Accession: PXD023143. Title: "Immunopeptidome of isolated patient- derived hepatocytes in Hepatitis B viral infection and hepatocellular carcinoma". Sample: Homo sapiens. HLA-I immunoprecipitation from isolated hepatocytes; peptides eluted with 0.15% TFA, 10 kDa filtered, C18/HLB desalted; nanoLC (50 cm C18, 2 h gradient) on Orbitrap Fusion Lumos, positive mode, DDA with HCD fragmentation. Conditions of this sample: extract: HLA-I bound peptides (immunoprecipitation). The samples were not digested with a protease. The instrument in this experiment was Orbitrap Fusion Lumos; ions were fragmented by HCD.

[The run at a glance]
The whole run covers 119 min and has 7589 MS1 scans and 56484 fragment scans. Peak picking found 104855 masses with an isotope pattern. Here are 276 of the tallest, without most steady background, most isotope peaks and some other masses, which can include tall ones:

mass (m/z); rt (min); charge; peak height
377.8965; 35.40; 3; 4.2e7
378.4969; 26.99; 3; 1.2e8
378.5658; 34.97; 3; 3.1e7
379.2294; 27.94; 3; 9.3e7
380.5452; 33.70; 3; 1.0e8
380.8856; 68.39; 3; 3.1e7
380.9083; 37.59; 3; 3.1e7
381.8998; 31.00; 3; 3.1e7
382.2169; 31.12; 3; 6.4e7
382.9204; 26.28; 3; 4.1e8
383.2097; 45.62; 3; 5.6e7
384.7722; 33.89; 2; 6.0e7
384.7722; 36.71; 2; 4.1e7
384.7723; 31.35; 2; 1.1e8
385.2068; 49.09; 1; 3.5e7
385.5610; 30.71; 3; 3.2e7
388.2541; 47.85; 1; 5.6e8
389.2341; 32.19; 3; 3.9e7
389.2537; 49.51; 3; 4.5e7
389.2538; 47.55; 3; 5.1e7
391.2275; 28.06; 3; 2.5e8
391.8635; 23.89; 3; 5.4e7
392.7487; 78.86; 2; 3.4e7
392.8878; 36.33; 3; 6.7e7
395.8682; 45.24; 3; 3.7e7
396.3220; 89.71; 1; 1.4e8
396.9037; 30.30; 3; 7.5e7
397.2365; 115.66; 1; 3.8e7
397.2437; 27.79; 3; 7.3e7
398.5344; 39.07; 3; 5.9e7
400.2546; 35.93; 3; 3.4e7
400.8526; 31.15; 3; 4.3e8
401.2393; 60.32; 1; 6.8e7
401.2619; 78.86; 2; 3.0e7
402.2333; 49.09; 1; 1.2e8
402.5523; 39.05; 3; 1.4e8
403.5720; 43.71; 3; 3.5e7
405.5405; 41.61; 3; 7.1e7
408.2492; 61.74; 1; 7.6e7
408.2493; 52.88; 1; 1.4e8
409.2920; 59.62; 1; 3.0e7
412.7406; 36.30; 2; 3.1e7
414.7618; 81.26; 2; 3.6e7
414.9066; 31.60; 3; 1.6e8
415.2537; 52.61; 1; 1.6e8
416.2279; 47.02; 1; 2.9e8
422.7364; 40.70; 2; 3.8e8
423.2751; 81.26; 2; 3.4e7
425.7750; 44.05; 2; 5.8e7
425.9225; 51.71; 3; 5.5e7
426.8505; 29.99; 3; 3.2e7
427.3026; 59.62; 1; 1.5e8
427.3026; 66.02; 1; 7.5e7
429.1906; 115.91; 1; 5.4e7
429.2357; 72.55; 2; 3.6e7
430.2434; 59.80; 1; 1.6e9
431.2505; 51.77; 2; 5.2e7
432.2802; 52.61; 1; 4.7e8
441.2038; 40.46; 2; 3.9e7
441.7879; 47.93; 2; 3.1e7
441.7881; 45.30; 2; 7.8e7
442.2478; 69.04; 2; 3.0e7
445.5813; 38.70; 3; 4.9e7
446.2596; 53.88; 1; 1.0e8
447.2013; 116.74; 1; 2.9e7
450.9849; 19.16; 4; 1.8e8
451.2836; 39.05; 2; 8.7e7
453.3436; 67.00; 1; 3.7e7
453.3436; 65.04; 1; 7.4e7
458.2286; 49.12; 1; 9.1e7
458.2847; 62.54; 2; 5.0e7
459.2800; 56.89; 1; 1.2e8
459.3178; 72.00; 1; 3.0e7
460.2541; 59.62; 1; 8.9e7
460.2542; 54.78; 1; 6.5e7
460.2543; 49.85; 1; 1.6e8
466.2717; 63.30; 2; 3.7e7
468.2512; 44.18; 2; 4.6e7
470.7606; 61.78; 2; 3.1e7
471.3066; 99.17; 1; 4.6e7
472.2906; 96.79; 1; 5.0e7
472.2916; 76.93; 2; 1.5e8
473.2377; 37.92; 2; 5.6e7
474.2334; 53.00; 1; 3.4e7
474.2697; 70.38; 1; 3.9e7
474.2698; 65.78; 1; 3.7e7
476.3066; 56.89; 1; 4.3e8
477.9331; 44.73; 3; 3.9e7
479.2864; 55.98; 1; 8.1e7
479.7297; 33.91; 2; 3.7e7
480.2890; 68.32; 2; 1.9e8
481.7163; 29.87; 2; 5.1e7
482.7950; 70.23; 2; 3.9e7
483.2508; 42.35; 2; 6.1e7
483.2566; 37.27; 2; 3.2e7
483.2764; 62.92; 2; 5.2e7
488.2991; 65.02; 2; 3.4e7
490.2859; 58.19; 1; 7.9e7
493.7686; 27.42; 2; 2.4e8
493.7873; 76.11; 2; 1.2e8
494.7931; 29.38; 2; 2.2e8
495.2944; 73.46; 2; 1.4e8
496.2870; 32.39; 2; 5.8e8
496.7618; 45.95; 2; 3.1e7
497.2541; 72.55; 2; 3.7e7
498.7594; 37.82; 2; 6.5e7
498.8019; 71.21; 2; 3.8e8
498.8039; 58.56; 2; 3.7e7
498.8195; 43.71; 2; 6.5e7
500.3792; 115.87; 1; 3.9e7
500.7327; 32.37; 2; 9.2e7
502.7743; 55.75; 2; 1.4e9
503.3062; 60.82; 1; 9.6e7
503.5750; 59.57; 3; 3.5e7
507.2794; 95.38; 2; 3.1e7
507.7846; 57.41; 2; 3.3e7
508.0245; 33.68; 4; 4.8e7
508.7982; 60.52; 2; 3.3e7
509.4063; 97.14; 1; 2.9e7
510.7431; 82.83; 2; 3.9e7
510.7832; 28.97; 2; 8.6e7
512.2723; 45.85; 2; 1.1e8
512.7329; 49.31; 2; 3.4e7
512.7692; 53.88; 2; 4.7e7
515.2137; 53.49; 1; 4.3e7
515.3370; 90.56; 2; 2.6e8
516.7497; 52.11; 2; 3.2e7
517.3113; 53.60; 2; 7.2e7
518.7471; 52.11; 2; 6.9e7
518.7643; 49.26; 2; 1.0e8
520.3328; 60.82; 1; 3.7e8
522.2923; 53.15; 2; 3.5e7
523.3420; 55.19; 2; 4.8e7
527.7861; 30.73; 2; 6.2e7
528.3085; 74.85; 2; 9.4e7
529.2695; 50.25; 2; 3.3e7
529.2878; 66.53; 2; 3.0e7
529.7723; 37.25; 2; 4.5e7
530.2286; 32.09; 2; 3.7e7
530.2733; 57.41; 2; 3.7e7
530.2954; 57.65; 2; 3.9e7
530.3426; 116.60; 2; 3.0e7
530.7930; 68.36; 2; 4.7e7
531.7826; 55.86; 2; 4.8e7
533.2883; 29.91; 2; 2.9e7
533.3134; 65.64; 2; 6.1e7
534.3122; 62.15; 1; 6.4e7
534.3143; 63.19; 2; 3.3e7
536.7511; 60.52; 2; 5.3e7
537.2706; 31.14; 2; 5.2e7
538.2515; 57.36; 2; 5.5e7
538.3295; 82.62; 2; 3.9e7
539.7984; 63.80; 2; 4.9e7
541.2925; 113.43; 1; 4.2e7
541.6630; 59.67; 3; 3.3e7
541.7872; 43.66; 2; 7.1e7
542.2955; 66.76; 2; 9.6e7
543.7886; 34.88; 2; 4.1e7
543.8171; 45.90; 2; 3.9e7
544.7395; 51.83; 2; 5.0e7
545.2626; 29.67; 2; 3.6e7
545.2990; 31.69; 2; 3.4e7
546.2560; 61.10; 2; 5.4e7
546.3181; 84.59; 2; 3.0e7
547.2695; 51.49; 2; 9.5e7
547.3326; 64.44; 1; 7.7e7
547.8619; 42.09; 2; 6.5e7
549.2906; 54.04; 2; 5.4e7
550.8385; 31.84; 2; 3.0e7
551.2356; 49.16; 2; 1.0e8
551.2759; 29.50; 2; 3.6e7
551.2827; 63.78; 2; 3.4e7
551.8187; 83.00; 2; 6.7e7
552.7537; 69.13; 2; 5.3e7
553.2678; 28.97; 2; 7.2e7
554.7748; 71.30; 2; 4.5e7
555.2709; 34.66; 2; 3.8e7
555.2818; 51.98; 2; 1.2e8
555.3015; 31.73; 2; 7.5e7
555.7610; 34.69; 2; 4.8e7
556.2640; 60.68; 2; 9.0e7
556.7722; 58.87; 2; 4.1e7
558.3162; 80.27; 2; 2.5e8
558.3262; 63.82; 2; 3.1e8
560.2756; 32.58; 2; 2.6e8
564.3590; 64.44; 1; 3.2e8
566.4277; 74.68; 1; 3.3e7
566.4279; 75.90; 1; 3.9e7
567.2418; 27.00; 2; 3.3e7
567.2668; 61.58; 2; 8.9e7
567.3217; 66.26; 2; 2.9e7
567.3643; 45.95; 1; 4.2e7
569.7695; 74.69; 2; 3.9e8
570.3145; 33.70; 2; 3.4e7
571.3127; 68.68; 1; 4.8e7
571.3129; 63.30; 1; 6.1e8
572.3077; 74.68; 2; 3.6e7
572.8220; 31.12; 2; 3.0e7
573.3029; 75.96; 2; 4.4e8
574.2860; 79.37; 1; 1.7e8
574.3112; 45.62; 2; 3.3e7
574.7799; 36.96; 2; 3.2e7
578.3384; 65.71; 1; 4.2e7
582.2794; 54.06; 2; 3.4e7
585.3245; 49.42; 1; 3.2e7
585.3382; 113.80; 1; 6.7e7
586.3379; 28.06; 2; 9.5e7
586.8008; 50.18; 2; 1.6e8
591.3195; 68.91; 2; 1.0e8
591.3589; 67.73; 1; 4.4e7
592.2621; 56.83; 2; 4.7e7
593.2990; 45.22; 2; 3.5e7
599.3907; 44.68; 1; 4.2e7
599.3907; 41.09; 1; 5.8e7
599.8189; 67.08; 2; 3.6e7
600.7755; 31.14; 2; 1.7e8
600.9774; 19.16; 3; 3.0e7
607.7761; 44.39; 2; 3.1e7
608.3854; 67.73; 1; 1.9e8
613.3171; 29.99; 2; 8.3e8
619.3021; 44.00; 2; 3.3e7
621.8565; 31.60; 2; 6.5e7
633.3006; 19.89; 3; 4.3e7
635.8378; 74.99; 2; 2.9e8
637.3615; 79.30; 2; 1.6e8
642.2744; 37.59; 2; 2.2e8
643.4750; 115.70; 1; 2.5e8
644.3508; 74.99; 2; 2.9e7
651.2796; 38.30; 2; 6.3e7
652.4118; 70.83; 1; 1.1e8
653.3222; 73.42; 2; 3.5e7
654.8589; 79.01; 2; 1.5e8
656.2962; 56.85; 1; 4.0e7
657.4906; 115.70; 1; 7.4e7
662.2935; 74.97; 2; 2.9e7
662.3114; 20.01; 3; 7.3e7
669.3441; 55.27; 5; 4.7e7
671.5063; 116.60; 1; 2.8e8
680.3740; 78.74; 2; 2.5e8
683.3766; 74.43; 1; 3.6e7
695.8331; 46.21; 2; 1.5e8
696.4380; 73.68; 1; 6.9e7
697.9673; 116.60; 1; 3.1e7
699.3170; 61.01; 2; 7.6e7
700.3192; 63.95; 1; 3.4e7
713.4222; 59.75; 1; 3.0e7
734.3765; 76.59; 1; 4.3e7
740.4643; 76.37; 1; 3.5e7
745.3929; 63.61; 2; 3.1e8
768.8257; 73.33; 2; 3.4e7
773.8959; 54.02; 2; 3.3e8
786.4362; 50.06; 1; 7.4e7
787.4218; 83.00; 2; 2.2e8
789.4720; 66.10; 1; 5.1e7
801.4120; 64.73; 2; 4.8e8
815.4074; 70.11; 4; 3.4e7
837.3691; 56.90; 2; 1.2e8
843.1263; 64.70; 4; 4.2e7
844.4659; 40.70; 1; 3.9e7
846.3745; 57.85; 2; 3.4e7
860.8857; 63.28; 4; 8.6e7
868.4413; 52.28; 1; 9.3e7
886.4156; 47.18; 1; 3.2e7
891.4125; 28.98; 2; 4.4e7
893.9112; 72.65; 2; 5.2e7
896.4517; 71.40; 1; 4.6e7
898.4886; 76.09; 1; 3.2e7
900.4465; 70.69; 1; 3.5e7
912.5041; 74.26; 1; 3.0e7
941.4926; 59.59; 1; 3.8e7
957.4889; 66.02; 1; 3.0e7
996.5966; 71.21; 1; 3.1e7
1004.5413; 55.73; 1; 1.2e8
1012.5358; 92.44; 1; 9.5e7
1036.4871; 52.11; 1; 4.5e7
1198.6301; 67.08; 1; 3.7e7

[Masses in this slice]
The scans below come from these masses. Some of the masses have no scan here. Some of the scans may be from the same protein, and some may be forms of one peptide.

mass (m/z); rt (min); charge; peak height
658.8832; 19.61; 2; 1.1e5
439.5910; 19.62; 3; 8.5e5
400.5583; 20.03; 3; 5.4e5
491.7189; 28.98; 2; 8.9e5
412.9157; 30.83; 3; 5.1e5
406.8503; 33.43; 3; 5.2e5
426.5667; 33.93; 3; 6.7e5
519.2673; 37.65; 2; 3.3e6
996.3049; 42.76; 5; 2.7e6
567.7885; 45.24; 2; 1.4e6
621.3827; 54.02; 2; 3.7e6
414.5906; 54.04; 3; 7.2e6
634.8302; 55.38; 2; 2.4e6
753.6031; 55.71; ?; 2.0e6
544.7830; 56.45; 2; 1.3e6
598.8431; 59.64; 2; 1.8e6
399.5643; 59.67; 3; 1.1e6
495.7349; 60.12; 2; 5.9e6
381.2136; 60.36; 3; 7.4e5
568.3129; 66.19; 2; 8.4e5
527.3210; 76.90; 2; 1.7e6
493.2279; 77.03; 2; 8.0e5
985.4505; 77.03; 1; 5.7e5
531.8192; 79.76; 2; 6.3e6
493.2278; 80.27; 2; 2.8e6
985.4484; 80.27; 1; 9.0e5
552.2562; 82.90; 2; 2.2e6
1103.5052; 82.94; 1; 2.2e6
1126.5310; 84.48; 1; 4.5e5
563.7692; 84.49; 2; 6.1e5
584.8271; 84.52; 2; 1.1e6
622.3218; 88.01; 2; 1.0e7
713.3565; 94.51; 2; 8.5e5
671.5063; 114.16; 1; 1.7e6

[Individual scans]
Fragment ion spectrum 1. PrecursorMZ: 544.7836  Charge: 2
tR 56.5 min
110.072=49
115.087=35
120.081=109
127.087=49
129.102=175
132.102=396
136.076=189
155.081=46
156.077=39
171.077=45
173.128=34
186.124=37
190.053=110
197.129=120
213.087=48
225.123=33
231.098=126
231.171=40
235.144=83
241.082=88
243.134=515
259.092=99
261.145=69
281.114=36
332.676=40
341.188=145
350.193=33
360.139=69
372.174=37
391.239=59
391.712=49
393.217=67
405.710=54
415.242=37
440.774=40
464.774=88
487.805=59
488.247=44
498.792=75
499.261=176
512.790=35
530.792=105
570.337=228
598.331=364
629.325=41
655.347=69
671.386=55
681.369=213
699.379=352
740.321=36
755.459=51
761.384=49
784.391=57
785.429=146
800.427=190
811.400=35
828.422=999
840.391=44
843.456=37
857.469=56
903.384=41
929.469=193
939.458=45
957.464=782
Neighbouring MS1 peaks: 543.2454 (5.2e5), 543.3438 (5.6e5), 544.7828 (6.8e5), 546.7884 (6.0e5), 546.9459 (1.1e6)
Peak identities: 132.102 [y1 +L], 261.145 [y2 +E], 499.261 [b4], 598.331 [b5 +V], 699.379 [b6 +T], 350.193 [b6++], 828.422 [b7 +E], 957.464 [b8 +E], 243.134 [y2-H2O], 372.174 [y3-H2O], 681.369 [b6-H2O], 341.188 [b6-H2O++], 811.400 [b7-NH3], 405.710 [b7-H2O++], 939.458 [b8-H2O], 570.337 [a5], 671.386 [a6], 800.427 [a7], 929.469 [a8], 213.087 [internal TE-H2O], 231.098 [internal TE], 241.082 [internal EE-H2O], 259.092 [internal EE], 360.139 [internal TEE]
Rank 1: DRLNVTEEL (confidence 99%)

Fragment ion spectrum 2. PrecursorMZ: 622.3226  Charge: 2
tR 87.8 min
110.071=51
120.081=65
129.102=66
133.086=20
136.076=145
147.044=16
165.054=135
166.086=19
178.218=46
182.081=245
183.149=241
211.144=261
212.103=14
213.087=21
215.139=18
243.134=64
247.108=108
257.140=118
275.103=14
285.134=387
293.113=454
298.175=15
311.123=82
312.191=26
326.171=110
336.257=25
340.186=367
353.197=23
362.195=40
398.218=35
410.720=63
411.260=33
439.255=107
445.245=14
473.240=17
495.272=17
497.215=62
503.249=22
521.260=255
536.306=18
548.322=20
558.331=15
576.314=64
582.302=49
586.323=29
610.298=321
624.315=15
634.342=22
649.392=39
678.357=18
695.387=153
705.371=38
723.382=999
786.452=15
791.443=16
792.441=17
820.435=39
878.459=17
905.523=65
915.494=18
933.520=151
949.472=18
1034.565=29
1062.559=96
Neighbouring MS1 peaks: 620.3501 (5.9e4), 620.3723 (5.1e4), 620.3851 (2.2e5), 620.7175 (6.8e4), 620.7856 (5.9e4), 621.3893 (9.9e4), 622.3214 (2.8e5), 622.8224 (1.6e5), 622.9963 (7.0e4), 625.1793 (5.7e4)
Peak identities: 182.081 [y1 +Y], 311.123 [y2 +E], 521.260 [y4 +PL], 634.342 [y5 +L], 285.134 [b2 +HF], 497.215 [b4 +PD], 610.298 [b5 +I], 723.382 [b6 +L], 362.195 [b6++], 820.435 [b7 +P], 410.720 [b7++], 933.520 [b8 +L], 1062.559 [b9 +E], 293.113 [y2-H2O], 503.249 [y4-H2O], 705.371 [b6-H2O], 257.140 [a2], 582.302 [a5], 695.387 [a6], 792.441 [a7], 905.523 [a8], 1034.565 [a9], 183.149 [internal LP-CO], 211.144 [internal LP], 213.087 [internal PD], 215.139 [internal LE-CO], 243.134 [internal LE], 326.171 [internal PDI], 340.186 [internal PLE], 439.255 [internal PDIL], 473.240 [internal FPDI], 536.306 [internal PDILP], 649.392 [internal PDILPL], 110.071 [imm(H)], 120.081 [imm(F)], 136.076 [imm(Y)]
Rank 1: HFPDILPLEY (confidence 99%)

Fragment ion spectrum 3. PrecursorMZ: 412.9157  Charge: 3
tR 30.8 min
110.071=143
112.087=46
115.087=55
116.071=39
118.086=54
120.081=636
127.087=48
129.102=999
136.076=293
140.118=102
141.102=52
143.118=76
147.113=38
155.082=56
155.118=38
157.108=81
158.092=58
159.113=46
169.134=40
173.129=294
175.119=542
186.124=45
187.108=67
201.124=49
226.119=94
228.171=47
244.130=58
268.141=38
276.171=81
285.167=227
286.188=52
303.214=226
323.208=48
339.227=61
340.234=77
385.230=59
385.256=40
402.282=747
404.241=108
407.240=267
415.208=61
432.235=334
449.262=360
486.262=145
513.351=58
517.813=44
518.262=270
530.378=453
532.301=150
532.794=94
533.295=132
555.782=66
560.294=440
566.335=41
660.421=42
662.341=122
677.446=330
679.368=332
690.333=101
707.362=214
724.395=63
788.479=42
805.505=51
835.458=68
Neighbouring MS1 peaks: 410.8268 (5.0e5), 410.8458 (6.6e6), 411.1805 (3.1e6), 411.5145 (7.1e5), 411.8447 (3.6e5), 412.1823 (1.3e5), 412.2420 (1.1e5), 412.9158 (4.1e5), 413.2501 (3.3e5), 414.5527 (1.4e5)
Peak identities: 175.119 [y1 +R], 303.214 [y2 +K], 402.282 [y3 +V], 530.378 [y4 +K], 677.446 [y5 +F], 339.227 [y5++], 805.505 [y6 +Q], 285.167 [b2 +RQ], 432.235 [b3 +F], 560.294 [b4 +Q], 707.362 [b5 +F], 835.458 [b6 +K], 157.108 [y1-H2O], 158.092 [y1-NH3], 286.188 [y2-NH3], 385.256 [y3-NH3], 513.351 [y4-NH3], 660.421 [y5-NH3], 788.479 [y6-NH3], 532.301 [y8-NH3++], 268.141 [b2-NH3], 415.208 [b3-NH3], 690.333 [b5-NH3], 404.241 [a3], 679.368 [a5], 407.240 [p-NH3+++], 228.171 [internal KV], 276.171 [internal FK], 112.087 [imm(R-NH3)], 120.081 [imm(F)]
Rank 1: RQFQFKVKR (confidence 99%)

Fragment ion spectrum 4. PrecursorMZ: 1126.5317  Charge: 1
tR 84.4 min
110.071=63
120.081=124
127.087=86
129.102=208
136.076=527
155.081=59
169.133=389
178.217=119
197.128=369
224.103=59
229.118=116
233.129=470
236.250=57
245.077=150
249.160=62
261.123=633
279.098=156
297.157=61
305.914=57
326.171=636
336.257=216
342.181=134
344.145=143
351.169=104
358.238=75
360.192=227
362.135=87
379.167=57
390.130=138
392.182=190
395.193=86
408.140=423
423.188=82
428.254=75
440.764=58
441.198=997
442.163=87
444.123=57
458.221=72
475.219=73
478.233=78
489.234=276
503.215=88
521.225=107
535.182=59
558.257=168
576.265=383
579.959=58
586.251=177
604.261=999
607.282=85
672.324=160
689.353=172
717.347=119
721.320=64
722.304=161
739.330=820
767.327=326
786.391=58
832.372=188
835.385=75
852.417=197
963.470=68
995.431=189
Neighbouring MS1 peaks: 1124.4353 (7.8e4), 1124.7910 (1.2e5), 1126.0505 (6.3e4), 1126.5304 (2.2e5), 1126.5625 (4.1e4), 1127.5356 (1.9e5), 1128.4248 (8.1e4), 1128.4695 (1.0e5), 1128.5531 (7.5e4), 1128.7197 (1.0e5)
Peak identities: 963.470 [y8], 261.123 [b2 +YP], 360.192 [b3 +V], 489.234 [b4 +E], 604.261 [b5 +D], 767.327 [b6 +Y], 995.431 [b8 +LD], 229.118 [y2-H2O], 586.251 [b5-H2O], 233.129 [a2], 576.265 [a5], 739.330 [a6], 326.171 [internal PVE], 344.145 [internal VED], 390.130 [internal EDY-H2O], 392.182 [internal DYL], 408.140 [internal EDY], 441.198 [internal PVED], 521.225 [internal EDYL], 717.347 [internal PVEDYL], 136.076 [imm(Y)]
Rank 1: YPVEDYLDL (confidence 99%)

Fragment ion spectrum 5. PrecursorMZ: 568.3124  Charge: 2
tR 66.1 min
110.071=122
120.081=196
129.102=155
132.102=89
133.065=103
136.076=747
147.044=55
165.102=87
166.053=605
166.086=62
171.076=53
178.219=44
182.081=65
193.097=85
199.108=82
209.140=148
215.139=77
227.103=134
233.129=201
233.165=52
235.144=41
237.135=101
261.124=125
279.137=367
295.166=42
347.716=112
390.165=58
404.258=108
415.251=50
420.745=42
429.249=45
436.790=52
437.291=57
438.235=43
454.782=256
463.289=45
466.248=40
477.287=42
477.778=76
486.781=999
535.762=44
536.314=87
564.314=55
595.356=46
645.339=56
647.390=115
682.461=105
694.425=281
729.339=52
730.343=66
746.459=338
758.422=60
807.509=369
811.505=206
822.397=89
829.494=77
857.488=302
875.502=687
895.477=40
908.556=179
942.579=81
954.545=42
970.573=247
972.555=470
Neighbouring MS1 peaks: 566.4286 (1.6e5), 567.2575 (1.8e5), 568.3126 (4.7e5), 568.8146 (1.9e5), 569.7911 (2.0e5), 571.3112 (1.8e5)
Peak identities: 166.053 [y1 +M[Oxidation]], 279.137 [y2 +L], 647.390 [y5 +RIV], 746.459 [y6 +V], 875.502 [y7 +E], 972.555 [y8 +P], 486.781 [y8++], 261.124 [b2 +YP], 390.165 [b3 +E], 645.339 [b5 +VR], 758.422 [b6 +I], 857.488 [b7 +V], 429.249 [b7++], 970.573 [b8 +L], 215.139 [y2-CH4SO], 682.461 [y6-CH4SO], 811.505 [y7-CH4SO], 908.556 [y8-CH4SO], 954.545 [y8-H2O], 454.782 [y8-CH4SO++], 477.778 [y8-H2O++], 233.129 [a2], 829.494 [a7], 942.579 [a8], 536.314 [p-CH4SO++], 199.108 [internal PE-CO], 227.103 [internal PE], 595.356 [internal PEVRI], 694.425 [internal PEVRIV], 136.076 [imm(Y)]
Rank 1: YPEVRIVLM[Oxidation] (confidence 99%)

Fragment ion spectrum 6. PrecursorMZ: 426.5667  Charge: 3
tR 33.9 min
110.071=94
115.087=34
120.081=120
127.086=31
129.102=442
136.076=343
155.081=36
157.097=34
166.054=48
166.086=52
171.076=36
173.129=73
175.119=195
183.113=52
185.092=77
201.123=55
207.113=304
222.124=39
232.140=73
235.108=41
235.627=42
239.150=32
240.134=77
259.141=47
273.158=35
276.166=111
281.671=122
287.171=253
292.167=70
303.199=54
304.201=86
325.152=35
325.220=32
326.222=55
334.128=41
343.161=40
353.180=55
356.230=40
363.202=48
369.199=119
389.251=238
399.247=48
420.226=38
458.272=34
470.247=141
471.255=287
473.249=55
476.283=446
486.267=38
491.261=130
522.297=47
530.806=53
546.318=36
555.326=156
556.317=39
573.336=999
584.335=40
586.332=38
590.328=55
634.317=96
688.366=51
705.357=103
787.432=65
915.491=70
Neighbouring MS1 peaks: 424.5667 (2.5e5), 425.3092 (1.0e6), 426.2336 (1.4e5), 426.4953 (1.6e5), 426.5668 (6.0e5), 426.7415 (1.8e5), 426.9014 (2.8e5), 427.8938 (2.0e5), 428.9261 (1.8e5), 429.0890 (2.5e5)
Peak identities: 175.119 [y1 +R], 276.166 [y2 +T], 389.251 [y3 +I], 476.283 [y4 +S], 573.336 [y5 +P], 287.171 [y5++], 688.366 [y6 +D], 787.432 [y7 +V], 915.491 [y8 +Q], 522.297 [y9++ +K], 235.108 [b2 +AY], 363.202 [b3 +K], 491.261 [b4 +Q], 590.328 [b5 +V], 705.357 [b6 +D], 353.180 [b6++], 259.141 [y2-NH3], 458.272 [y4-H2O], 555.326 [y5-H2O], 473.249 [b4-H2O], 207.113 [a2], 157.097 [internal PS-CO], 173.129 [internal SI-CO], 183.113 [internal SI-H2O], 185.092 [internal PS], 201.123 [internal SI], 292.167 [internal YK], 343.161 [internal QVD], 356.230 [internal KQV], 420.226 [internal YKQ], 471.255 [internal KQVD], 136.076 [imm(Y)]
Rank 1: AYKQVDPSITR (confidence 99%)

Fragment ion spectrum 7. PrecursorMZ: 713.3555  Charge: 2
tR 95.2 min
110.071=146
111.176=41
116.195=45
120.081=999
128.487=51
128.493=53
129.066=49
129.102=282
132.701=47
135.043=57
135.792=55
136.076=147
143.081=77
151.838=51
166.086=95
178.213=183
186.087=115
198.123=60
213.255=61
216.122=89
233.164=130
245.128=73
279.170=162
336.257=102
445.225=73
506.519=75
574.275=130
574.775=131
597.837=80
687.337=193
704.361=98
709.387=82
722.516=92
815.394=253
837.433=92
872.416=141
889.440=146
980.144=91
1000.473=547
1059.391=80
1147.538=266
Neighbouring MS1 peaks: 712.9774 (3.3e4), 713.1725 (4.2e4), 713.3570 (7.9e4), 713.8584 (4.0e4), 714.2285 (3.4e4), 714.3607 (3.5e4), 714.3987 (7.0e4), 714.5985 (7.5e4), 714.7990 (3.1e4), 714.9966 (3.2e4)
Peak identities: 166.086 [y1 +F], 279.170 [y2 +L], 245.128 [b2 +FP], 687.337 [b6], 815.394 [b7 +Q], 872.416 [b8 +G], 1000.473 [b9 +Q], 1147.538 [b10 +F], 186.087 [internal QG], 120.081 [imm(F)]
Rank 1: FPIEEAQGQFLF (confidence 98%)

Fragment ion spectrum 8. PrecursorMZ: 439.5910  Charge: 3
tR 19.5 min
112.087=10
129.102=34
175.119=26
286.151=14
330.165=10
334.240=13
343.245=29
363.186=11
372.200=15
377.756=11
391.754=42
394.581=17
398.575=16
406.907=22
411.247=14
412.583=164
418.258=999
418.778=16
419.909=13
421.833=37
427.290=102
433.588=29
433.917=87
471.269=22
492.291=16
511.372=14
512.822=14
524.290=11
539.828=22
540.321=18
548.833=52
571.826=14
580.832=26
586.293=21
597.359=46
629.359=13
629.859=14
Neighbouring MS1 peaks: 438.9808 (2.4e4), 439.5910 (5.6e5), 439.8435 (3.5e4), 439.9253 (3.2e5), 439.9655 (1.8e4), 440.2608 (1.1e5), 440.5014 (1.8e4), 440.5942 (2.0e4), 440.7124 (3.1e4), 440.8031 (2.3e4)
Peak identities: 175.119 [y1 +R], 524.290 [y8++], 580.832 [y9++ +L], 511.372 [b4], 334.240 [b5++ +R], 391.754 [b6++ +D], 571.826 [b9++ +VM[Oxidation]N], 372.200 [y3-CH4SO], 471.269 [y4-CH4SO], 586.293 [y5-CH4SO], 492.291 [y8-CH4SO++], 548.833 [y9-CH4SO++], 418.258 [p-CH4SO+++], 433.588 [p-H2O+++], 433.917 [p-NH3+++], 112.087 [imm(R-NH3)]
Rank 1: RLLKRDVM[Oxidation]NR (confidence 90%)

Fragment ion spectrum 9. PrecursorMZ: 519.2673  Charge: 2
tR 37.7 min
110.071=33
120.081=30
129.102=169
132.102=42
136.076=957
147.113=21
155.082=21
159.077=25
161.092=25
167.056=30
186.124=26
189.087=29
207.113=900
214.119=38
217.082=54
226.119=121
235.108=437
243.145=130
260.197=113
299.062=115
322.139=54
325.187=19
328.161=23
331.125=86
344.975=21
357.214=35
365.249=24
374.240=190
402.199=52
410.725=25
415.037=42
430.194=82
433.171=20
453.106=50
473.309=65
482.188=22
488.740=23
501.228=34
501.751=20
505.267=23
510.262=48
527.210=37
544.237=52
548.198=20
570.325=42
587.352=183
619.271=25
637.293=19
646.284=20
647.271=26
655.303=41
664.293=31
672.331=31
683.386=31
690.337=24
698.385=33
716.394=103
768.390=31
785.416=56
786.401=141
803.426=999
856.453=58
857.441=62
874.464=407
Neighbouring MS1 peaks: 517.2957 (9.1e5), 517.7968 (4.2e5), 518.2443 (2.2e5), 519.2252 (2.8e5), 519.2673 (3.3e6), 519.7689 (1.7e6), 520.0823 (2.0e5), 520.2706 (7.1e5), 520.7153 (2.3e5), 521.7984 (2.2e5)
Peak identities: 132.102 [y1 +L], 260.197 [y2 +K], 374.240 [y3 +N], 473.309 [y4 +V], 587.352 [y5 +N], 716.394 [y6 +E], 803.426 [y7 +S], 874.464 [y8 +A], 235.108 [b2 +YA], 322.139 [b3 +S], 664.293 [b6 +ENV], 357.214 [y3-NH3], 570.325 [y5-NH3], 698.385 [y6-H2O], 785.416 [y7-H2O], 786.401 [y7-NH3], 856.453 [y8-H2O], 857.441 [y8-NH3], 433.171 [b4-H2O], 548.198 [b5-NH3], 646.284 [b6-H2O], 647.271 [b6-NH3], 207.113 [a2], 510.262 [p-H2O++], 159.077 [internal AS], 186.124 [internal NV-CO], 189.087 [internal SE-CO], 214.119 [internal NV], 217.082 [internal SE], 243.145 [internal NK], 328.161 [internal NVN], 331.125 [internal SEN], 430.194 [internal SENV], 136.076 [imm(Y)]
Rank 1: YASENVNKL (confidence 99%)

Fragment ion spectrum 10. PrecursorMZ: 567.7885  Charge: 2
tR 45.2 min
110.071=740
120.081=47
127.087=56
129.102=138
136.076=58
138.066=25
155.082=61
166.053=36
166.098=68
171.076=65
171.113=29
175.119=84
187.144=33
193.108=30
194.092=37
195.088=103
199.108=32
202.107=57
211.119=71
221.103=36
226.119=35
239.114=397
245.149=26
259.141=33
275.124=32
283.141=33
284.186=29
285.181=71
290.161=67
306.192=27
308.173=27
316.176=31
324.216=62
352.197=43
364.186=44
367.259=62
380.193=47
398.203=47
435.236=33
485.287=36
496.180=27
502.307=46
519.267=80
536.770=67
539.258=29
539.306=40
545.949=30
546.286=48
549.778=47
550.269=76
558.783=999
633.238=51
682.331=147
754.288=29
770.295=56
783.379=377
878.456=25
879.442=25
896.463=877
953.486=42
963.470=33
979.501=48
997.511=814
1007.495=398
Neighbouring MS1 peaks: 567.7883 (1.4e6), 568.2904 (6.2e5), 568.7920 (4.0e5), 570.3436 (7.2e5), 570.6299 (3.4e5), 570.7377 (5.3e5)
Peak identities: 175.119 [y1 +R], 519.267 [y4 +GWT], 682.331 [y5 +Y], 783.379 [y6 +T], 896.463 [y7 +L], 997.511 [y8 +T], 239.114 [b2 +HT], 352.197 [b3 +L], 259.141 [y2-NH3], 878.456 [y7-H2O], 879.442 [y7-NH3], 979.501 [y8-H2O], 221.103 [b2-H2O], 435.236 [b4-H2O], 211.119 [a2], 558.783 [p-H2O++], 110.071 [imm(H)], 136.076 [imm(Y)]
Rank 1: HTLTYGWTR (confidence 99%)

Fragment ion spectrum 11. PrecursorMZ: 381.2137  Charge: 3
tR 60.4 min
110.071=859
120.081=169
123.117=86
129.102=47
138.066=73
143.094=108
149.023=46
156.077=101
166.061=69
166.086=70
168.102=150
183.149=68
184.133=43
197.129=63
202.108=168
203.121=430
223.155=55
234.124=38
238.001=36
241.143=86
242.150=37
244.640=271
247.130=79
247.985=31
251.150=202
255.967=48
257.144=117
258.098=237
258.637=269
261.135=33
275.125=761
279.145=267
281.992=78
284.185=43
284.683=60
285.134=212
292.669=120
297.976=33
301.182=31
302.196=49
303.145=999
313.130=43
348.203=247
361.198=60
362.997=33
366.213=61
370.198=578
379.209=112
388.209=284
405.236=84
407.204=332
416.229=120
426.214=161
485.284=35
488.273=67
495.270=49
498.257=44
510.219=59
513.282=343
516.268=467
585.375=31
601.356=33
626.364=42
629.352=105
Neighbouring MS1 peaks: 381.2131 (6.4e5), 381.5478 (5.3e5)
Peak identities: 166.086 [y1 +F], 303.145 [y2 +H], 416.229 [y3 +I], 513.282 [y4 +P], 257.144 [y4++], 626.364 [y5 +I], 275.125 [b2 +HH], 138.066 [b2++], 388.209 [b3 +L], 516.268 [b4 +Q], 258.637 [b4++], 629.352 [b5 +I], 285.134 [y2-H2O], 495.270 [y4-H2O], 370.198 [b3-H2O], 498.257 [b4-H2O], 247.130 [a2], 488.273 [a4], 601.356 [a5], 223.155 [internal HL-CO], 242.150 [internal LQ], 251.150 [internal HL], 348.203 [internal PIH], 379.209 [internal HLQ], 110.071 [imm(H)], 120.081 [imm(F)]
Rank 1: HHLQIPIHF (confidence 99%)

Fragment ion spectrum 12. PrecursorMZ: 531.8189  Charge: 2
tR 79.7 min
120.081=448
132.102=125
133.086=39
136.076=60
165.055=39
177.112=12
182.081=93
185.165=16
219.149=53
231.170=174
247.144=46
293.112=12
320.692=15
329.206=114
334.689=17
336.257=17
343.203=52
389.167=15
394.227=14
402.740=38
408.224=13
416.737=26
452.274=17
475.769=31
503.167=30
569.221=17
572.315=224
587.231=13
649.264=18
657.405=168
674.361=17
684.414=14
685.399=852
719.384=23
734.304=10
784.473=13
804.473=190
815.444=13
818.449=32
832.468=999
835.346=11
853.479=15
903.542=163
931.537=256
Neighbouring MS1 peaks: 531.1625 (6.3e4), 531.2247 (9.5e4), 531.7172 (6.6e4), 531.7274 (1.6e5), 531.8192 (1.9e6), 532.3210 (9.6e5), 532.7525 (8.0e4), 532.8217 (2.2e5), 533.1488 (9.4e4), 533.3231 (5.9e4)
Peak identities: 132.102 [y1 +I], 231.170 [y2 +V], 572.315 [b5], 685.399 [b6 +I], 343.203 [b6++], 832.468 [b7 +F], 416.737 [b7++], 931.537 [b8 +V], 334.689 [b6-NH3++], 815.444 [b7-NH3], 408.224 [b7-NH3++], 657.405 [a6], 804.473 [a7], 903.542 [a8], 219.149 [internal FV-CO], 247.144 [internal FV], 120.081 [imm(F)]
Rank 1: TRLSNIFVI (confidence 75%) / TRISNIFVI (confidence 20%)
The I/L forms fit the peaks equally well.

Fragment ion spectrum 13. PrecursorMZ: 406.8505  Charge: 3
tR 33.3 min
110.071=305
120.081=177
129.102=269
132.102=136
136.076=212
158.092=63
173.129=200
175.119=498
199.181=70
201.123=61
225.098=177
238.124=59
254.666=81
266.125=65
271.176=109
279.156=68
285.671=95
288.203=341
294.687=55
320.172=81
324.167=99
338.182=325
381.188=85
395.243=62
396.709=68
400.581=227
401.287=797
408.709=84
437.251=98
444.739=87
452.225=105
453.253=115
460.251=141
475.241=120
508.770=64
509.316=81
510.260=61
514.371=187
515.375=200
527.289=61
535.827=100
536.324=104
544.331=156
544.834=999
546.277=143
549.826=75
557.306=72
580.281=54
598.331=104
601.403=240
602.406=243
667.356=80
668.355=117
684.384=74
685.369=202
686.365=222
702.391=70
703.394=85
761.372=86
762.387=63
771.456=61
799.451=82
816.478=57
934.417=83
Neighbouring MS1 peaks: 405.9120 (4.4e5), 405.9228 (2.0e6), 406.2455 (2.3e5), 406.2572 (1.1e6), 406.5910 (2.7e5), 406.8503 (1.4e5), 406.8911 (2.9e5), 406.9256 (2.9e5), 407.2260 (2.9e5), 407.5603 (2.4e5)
Peak identities: 175.119 [y1 +R], 338.182 [y2 +Y], 475.241 [y3 +H], 238.124 [y3++], 546.277 [y4 +A], 761.372 [y6 +SQ], 381.188 [y6++], 158.092 [y1-NH3], 320.172 [y2-H2O], 110.071 [imm(H)], 120.081 [imm(F)], 136.076 [imm(Y)]
Rank 1: M[Oxidation]FYSQAHYR (confidence 99%)
Likely also present: KARTSASIILR (3+, m/z 405.92): 288.203 [y2], 401.287 [y3], 514.371 [y4], 601.403 [y5], 702.391 [b7]

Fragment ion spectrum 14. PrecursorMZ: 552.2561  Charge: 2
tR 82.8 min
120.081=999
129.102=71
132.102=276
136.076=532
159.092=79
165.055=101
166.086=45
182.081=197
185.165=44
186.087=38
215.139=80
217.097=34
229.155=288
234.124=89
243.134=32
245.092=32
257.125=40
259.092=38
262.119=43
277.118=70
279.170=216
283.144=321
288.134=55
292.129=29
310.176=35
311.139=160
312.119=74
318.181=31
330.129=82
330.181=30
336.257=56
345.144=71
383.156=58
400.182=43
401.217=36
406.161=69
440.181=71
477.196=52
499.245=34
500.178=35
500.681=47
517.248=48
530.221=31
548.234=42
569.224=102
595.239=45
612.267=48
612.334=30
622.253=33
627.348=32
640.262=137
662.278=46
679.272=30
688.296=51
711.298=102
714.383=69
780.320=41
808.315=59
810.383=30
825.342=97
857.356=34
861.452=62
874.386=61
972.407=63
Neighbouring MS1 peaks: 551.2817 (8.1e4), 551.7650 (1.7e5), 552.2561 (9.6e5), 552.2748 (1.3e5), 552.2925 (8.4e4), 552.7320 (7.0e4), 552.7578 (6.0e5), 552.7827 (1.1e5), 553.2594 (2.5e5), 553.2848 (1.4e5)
Peak identities: 132.102 [y1 +L], 279.170 [y2 +F], 311.139 [b2 +YF], 440.181 [b3 +E], 569.224 [b4 +E], 640.262 [b5 +A], 711.298 [b6 +A], 825.342 [b7 +N], 972.407 [b8 +F], 622.253 [b5-H2O], 808.315 [b7-NH3], 283.144 [a2], 612.267 [a5], 186.087 [internal AN], 234.124 [internal NF-CO], 257.125 [internal AAN], 259.092 [internal EE], 262.119 [internal NF], 277.118 [internal FE], 312.119 [internal EEA-H2O], 330.129 [internal EEA], 406.161 [internal FEE], 477.196 [internal FEEA], 120.081 [imm(F)], 136.076 [imm(Y)]
Rank 1: YFEEAANFL (confidence 99%)

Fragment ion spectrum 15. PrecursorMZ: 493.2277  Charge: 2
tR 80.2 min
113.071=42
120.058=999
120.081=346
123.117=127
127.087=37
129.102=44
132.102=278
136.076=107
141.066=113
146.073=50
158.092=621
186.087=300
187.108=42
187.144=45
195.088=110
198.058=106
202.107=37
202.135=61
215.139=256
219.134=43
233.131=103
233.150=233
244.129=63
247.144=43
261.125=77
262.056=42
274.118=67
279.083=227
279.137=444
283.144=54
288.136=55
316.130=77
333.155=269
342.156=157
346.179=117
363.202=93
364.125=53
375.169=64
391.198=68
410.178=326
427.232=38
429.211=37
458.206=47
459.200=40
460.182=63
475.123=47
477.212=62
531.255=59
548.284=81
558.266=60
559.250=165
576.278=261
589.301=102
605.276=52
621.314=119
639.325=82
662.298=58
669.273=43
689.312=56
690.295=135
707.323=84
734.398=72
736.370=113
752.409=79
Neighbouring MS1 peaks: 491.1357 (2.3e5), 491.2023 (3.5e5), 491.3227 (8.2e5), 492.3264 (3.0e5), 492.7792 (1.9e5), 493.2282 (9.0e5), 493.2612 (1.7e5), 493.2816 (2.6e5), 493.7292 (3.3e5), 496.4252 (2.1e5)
Peak identities: 132.102 [y1 +L], 279.137 [y2 +M[Oxidation]], 410.178 [y3 +M], 186.087 [b2 +NA], 333.155 [b3 +F], 477.212 [b5 +SG], 576.278 [b6 +V], 707.323 [b7 +M], 215.139 [y2-CH4SO], 261.125 [y2-H2O], 346.179 [y3-CH4SO], 589.301 [y6-CH4SO], 736.370 [y7-CH4SO], 316.130 [b3-NH3], 459.200 [b5-H2O], 460.182 [b5-NH3], 558.266 [b6-H2O], 559.250 [b6-NH3], 689.312 [b7-H2O], 690.295 [b7-NH3], 158.092 [a2], 548.284 [a6], 244.129 [internal SGV], 279.083 [internal MM[Oxidation]], 288.136 [internal GVM], 375.169 [internal SGVM], 391.198 [internal FSGV], 120.081 [imm(F)]
Rank 1: NAFSGVMM[Oxidation]L (confidence 99%)

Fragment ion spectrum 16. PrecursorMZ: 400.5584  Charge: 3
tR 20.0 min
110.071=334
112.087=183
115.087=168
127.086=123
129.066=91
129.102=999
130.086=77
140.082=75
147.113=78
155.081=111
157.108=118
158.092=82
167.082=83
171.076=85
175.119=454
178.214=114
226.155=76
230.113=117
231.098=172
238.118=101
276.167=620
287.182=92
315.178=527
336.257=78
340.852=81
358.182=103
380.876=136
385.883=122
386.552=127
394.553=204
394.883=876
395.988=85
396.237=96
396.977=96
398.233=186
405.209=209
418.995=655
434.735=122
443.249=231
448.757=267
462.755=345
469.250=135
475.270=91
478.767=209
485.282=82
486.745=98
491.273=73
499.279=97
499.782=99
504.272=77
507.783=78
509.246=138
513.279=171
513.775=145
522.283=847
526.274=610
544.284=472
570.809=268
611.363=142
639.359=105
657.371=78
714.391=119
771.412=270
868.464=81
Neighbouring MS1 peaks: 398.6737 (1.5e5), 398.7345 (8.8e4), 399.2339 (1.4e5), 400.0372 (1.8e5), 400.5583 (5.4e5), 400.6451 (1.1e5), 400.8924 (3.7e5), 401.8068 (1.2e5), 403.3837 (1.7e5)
Peak identities: 175.119 [y1 +R], 276.167 [y2 +T], 405.209 [y3 +E], 443.249 [y8++], 478.767 [y9++ +A], 522.283 [y10++ +S], 315.178 [b3 +RSA], 158.092 [b3++], 469.250 [b5 +PG], 526.274 [b6 +G], 639.359 [b7 +I], 398.233 [b8++ +R], 462.755 [b9++ +E], 513.279 [b10++ +T], 157.108 [y1-H2O], 544.284 [y4-NH3], 657.371 [y5-NH3], 714.391 [y6-NH3], 771.412 [y7-NH3], 868.464 [y8-NH3], 434.735 [y8-NH3++], 513.775 [y10-NH3++], 509.246 [b6-NH3], 504.272 [b10-H2O++], 287.182 [a3], 611.363 [a7], 394.553 [p-H2O+++], 394.883 [p-NH3+++], 127.086 [internal PG-CO], 155.081 [internal PG], 231.098 [internal ET], 112.087 [imm(R-NH3)]
Rank 1: RSAPGGIRETR (confidence 99%)

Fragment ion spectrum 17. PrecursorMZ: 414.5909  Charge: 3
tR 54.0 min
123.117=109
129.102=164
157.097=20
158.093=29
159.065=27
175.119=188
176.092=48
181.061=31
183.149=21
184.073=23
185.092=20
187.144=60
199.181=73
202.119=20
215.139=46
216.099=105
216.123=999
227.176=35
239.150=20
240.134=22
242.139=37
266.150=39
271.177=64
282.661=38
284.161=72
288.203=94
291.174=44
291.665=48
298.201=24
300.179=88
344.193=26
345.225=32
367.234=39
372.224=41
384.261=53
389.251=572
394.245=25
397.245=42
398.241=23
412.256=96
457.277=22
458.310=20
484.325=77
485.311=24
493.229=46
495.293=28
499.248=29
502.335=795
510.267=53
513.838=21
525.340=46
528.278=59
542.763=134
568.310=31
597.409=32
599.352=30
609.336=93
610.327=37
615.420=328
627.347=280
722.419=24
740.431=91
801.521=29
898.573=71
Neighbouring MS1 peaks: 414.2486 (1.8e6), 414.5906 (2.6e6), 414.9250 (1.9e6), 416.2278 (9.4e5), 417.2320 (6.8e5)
Peak identities: 175.119 [y1 +R], 288.203 [y2 +L], 389.251 [y3 +T], 502.335 [y4 +L], 615.420 [y5 +L], 801.521 [y7 +SV], 898.573 [y8 +P], 513.838 [y9++ +K], 216.099 [b2 +SQ], 344.193 [b3 +K], 528.278 [b5 +PS], 627.347 [b6 +V], 740.431 [b7 +L], 158.093 [y1-NH3], 271.177 [y2-NH3], 372.224 [y3-NH3], 484.325 [y4-H2O], 485.311 [y4-NH3], 597.409 [y5-H2O], 510.267 [b5-H2O], 609.336 [b6-H2O], 722.419 [b7-H2O], 599.352 [a6], 157.097 [internal PS-CO], 185.092 [internal PS], 187.144 [internal LT-CO], 199.181 [internal LL-CO], 215.139 [internal LT], 227.176 [internal LL], 266.150 [internal PSV-H2O], 284.161 [internal PSV], 397.245 [internal PSVL], 412.256 [internal KPSV]
Rank 1: SQKPSVLLTLR (confidence 99%)

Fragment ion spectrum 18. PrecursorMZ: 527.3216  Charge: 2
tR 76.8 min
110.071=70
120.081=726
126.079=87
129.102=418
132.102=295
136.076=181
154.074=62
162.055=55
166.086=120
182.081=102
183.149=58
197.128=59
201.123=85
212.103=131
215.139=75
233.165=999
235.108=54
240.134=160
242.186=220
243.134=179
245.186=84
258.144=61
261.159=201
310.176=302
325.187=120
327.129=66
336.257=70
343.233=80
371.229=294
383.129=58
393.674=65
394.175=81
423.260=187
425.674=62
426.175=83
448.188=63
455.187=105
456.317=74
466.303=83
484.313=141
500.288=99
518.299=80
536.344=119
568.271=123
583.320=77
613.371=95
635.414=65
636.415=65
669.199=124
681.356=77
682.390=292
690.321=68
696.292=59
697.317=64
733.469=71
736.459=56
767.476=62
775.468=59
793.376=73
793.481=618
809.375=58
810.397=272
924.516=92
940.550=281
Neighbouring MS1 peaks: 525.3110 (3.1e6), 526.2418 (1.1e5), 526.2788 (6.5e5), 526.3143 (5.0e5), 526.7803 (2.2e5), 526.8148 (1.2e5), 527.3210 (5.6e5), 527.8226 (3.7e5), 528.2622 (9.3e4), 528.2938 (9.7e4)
Peak identities: 182.081 [y1 +Y], 310.176 [y2 +K], 423.260 [y3 +L], 536.344 [y4 +I], 635.414 [y5 +V], 736.459 [y6 +T], 793.481 [y7 +G], 940.550 [y8 +F], 261.159 [b2 +LF], 518.299 [b5 +GTV], 775.468 [y7-H2O], 500.288 [b5-H2O], 613.371 [b6-H2O], 233.165 [a2], 201.123 [internal TV], 240.134 [internal GTV-H2O], 242.186 [internal LK], 258.144 [internal GTV], 371.229 [internal GTVI], 120.081 [imm(F)], 136.076 [imm(Y)]
Rank 1: LFGTVILKY (confidence 99%)

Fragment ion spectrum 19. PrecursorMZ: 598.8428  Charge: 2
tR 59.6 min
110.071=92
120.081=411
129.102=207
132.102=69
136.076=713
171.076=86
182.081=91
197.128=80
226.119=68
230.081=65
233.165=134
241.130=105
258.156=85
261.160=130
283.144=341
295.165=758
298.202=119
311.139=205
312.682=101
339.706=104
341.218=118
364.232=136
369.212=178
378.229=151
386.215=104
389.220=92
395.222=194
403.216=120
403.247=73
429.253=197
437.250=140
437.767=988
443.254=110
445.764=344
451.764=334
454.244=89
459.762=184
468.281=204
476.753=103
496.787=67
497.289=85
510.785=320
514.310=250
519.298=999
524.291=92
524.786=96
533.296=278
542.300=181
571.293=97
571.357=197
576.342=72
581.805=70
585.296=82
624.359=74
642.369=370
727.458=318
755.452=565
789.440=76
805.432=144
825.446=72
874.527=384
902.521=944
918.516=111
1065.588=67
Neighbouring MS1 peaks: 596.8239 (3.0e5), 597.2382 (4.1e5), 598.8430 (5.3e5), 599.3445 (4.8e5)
Peak identities: 132.102 [y1 +L], 295.165 [y2 +Y], 258.156 [b2 +TR], 386.215 [b3 +Q], 514.310 [b4 +K], 642.369 [b5 +Q], 755.452 [b6 +L], 378.229 [b6++], 902.521 [b7 +F], 451.764 [b7++], 1065.588 [b8 +Y], 533.296 [b8++], 241.130 [b2-NH3], 624.359 [b5-H2O], 312.682 [b5-H2O++], 443.254 [b7-NH3++], 524.291 [b8-H2O++], 524.786 [b8-NH3++], 727.458 [a6], 874.527 [a7], 233.165 [internal LF-CO], 261.160 [internal LF], 283.144 [internal FY-CO], 311.139 [internal FY], 389.220 [internal QLF], 120.081 [imm(F)], 136.076 [imm(Y)]
Rank 1: TRQKQLFYL (confidence 99%)

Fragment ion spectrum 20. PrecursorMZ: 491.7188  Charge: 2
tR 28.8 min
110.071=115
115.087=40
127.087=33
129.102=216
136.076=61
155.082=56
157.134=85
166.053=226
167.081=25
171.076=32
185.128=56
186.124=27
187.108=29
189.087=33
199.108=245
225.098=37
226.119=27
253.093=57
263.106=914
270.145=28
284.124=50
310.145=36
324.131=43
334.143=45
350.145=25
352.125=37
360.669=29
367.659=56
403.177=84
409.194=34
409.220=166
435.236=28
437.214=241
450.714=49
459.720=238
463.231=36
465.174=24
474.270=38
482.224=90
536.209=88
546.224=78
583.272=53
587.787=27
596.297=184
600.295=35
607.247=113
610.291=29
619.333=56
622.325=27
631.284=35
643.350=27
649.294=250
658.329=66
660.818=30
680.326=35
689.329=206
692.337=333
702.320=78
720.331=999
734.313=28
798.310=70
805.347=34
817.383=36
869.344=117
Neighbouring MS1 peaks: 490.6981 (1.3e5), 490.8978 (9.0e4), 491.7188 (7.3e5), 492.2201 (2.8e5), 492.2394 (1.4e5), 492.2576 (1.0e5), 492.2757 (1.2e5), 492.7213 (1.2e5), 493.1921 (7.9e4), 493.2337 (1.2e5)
Peak identities: 166.053 [y1 +M[Oxidation]], 263.106 [y2 +P], 334.143 [y3 +A], 546.224 [y5 +PD], 798.310 [y7 +DH], 869.344 [y8 +A], 185.128 [b2 +LA], 437.214 [b4 +DH], 649.294 [b6 +PD], 720.331 [b7 +A], 360.669 [b7++], 817.383 [b8 +P], 409.194 [b8++], 199.108 [y2-CH4SO], 270.145 [y3-CH4SO], 482.224 [y5-CH4SO], 734.313 [y7-CH4SO], 805.347 [y8-CH4SO], 631.284 [b6-H2O], 702.320 [b7-H2O], 157.134 [a2], 409.220 [a4], 692.337 [a7], 459.720 [p-CH4SO++], 225.098 [internal DH-CO], 253.093 [internal DH], 284.124 [internal PDA], 324.131 [internal ADH], 350.145 [internal DHP], 465.174 [internal DHPD], 110.071 [imm(H)]
Rank 1: LADHPDAPM[Oxidation] (confidence 99%)

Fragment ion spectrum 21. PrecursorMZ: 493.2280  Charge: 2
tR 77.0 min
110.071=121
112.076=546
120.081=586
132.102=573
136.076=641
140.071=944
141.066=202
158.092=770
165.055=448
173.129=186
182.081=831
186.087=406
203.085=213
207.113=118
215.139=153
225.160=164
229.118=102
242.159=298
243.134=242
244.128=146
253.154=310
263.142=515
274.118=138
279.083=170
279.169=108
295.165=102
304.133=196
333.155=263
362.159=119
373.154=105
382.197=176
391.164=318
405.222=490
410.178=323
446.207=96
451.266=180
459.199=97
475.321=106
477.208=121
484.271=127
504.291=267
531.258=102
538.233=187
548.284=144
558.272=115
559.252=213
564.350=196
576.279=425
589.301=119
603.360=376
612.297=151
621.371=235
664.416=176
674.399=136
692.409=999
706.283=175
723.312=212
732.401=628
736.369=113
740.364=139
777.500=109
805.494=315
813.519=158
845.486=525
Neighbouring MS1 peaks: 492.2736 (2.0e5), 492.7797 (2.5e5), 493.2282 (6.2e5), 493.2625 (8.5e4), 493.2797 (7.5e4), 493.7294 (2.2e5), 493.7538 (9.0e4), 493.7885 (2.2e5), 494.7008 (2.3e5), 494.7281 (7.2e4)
Same precursor as scan 15, but 3 min earlier. A modification may sit on another residue here, which would move the fragments between the two sites. Recurring here: scan 15's b2, b3, b5, b6, y1 and y3.
Peak identities: 132.102 [y1 +L], 263.142 [y2 +M], 410.178 [y3 +M[Oxidation]], 186.087 [b2 +NA], 333.155 [b3 +F], 477.208 [b5 +SG], 576.279 [b6 +V], 723.312 [b7 +M[Oxidation]], 589.301 [y6-CH4SO], 736.369 [y7-CH4SO], 459.199 [b5-H2O], 558.272 [b6-H2O], 559.252 [b6-NH3], 706.283 [b7-NH3], 158.092 [a2], 548.284 [a6], 244.128 [internal SGV], 304.133 [internal GVM[Oxidation]], 391.164 [internal SGVM[Oxidation]], 120.081 [imm(F)]
Rank 1: NAFSGVM[Oxidation]ML (confidence 99%)

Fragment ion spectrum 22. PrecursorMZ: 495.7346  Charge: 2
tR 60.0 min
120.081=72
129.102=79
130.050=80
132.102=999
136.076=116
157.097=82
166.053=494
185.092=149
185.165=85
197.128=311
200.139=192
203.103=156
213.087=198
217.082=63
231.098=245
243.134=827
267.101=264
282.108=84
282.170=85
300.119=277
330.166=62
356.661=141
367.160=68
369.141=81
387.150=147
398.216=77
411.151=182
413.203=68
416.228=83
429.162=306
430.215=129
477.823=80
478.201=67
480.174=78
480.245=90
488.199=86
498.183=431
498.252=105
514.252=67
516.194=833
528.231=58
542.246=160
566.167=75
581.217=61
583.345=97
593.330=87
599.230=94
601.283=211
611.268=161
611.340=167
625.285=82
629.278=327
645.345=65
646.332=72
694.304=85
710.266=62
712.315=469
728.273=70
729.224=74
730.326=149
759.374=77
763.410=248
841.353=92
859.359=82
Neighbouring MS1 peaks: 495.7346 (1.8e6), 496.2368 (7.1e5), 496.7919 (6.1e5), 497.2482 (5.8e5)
Peak identities: 132.102 [y1 +L], 185.092 [b2 +SP], 300.119 [b3 +D], 387.150 [b4 +S], 516.194 [b5 +E], 629.278 [b6 +I], 730.326 [b7 +T], 243.134 [y2-H2O], 282.108 [b3-H2O], 369.141 [b4-H2O], 498.183 [b5-H2O], 611.268 [b6-H2O], 712.315 [b7-H2O], 841.353 [b8-H2O], 157.097 [a2], 488.199 [a5], 601.283 [a6], 203.103 [internal TE-CO], 213.087 [internal PD], 217.082 [internal SE], 231.098 [internal TE], 330.166 [internal SEI], 429.162 [internal PDSE], 542.246 [internal PDSEI]
Rank 1: SPDSEITEL (confidence 99%)

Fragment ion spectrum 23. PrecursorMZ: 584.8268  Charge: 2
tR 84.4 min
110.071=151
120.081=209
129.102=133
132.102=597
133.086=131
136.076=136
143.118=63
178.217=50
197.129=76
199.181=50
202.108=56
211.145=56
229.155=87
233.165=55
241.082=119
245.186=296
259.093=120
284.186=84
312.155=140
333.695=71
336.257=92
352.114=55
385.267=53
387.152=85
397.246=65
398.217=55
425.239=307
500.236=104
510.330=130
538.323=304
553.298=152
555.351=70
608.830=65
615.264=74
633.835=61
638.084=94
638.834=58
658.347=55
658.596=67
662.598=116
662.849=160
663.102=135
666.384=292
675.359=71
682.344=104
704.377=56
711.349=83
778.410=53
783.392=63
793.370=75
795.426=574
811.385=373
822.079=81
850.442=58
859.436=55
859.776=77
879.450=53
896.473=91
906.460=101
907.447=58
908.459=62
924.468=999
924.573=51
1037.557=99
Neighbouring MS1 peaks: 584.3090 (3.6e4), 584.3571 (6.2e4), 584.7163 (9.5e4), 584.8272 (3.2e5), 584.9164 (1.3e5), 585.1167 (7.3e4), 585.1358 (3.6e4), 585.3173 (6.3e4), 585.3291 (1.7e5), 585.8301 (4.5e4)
Peak identities: 132.102 [y1 +L], 245.186 [y2 +I], 859.436 [y7], 211.145 [b2 +LP], 425.239 [b4 +VD], 538.323 [b5 +I], 666.384 [b6 +Q], 795.426 [b7 +E], 924.468 [b8 +E], 1037.557 [b9 +I], 906.460 [b8-H2O], 907.447 [b8-NH3], 397.246 [a4], 510.330 [a5], 896.473 [a8], 197.129 [internal PV], 241.082 [internal EE-H2O], 259.093 [internal EE], 312.155 [internal PVD], 387.152 [internal QEE], 500.236 [internal IQEE], 553.298 [internal PVDIQ], 682.344 [internal PVDIQE]
Rank 1: LPVDIQEEIL (confidence 99%)

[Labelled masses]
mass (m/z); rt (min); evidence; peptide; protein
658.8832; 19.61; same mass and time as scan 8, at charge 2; RLLKRDVM[Oxidation]NR; BAAT
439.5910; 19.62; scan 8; RLLKRDVM[Oxidation]NR; BAAT
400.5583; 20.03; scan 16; RSAPGGIRETR; MLF2
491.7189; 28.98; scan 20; LADHPDAPM[Oxidation]; MORF4L1
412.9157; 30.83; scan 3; RQFQFKVKR; CTPS1
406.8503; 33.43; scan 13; M[Oxidation]FYSQAHYR; BAAT
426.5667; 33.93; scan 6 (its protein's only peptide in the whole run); AYKQVDPSITR; MEMO1 (rests on one peptide)
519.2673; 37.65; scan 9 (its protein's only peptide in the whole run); YASENVNKL; RAB1A (or a close relative) (rests on one peptide)
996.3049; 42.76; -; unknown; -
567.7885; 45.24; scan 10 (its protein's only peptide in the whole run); HTLTYGWTR; STEAP3 (rests on one peptide)
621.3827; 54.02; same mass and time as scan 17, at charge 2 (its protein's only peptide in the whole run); SQKPSVLLTLR; PEPD (rests on one peptide)
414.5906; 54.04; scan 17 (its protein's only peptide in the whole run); SQKPSVLLTLR; PEPD (rests on one peptide)
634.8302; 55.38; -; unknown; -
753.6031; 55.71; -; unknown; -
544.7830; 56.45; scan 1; DRLNVTEEL; OAZ1
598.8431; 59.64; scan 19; TRQKQLFYL; MORF4L1
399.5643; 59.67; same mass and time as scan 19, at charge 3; TRQKQLFYL; MORF4L1
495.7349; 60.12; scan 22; SPDSEITEL; CTPS1
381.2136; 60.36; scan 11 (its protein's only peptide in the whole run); HHLQIPIHF; GSTK1 (rests on one peptide)
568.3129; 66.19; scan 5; YPEVRIVLM[Oxidation]; DHX9
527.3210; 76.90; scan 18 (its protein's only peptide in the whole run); LFGTVILKY; DPY19L1 (rests on one peptide)
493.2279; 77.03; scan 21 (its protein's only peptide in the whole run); NAFSGVM[Oxidation]ML; ECHDC1 (rests on one peptide)
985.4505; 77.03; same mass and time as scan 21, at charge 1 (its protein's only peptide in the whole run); NAFSGVM[Oxidation]ML; ECHDC1 (rests on one peptide)
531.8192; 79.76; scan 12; TRLSNIFVI (I or L uncertain); RPS4X (or a close relative)
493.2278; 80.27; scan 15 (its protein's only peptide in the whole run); NAFSGVMM[Oxidation]L; ECHDC1 (rests on one peptide)
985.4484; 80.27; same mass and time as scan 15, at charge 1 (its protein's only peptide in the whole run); NAFSGVMM[Oxidation]L; ECHDC1 (rests on one peptide)
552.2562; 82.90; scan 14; YFEEAANFL; BAAT
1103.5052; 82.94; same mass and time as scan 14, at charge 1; YFEEAANFL; BAAT
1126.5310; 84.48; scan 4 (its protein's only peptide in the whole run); YPVEDYLDL; CHST15 (rests on one peptide)
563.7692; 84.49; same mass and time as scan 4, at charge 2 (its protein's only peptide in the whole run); YPVEDYLDL; CHST15 (rests on one peptide)
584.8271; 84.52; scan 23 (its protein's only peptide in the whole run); LPVDIQEEIL; POLI (rests on one peptide)
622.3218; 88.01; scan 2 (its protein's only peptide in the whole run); HFPDILPLEY; TTPA (rests on one peptide)
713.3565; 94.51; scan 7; FPIEEAQGQFLF; BAAT
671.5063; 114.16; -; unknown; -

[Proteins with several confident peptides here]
- Scans 3 and 22: 2 peptides of CTP synthase 1 (CTPS1, P17812). These scans cover residues 164-172 and 575-583 of its 591 residues.
- Scans 7, 8, 13 and 14: 4 peptides of Bile acid-CoA:amino acid N-acyltransferase (BAAT, Q14032). These scans cover residues 43-51, 90-99, 210-218 and 311-322 of its 418 residues.
- Scans 19 and 20: 2 peptides of Mortality factor 4-like protein 1 (MORF4L1, Q9UBU8). These scans cover residues 215-223 and 285-293 of its 362 residues.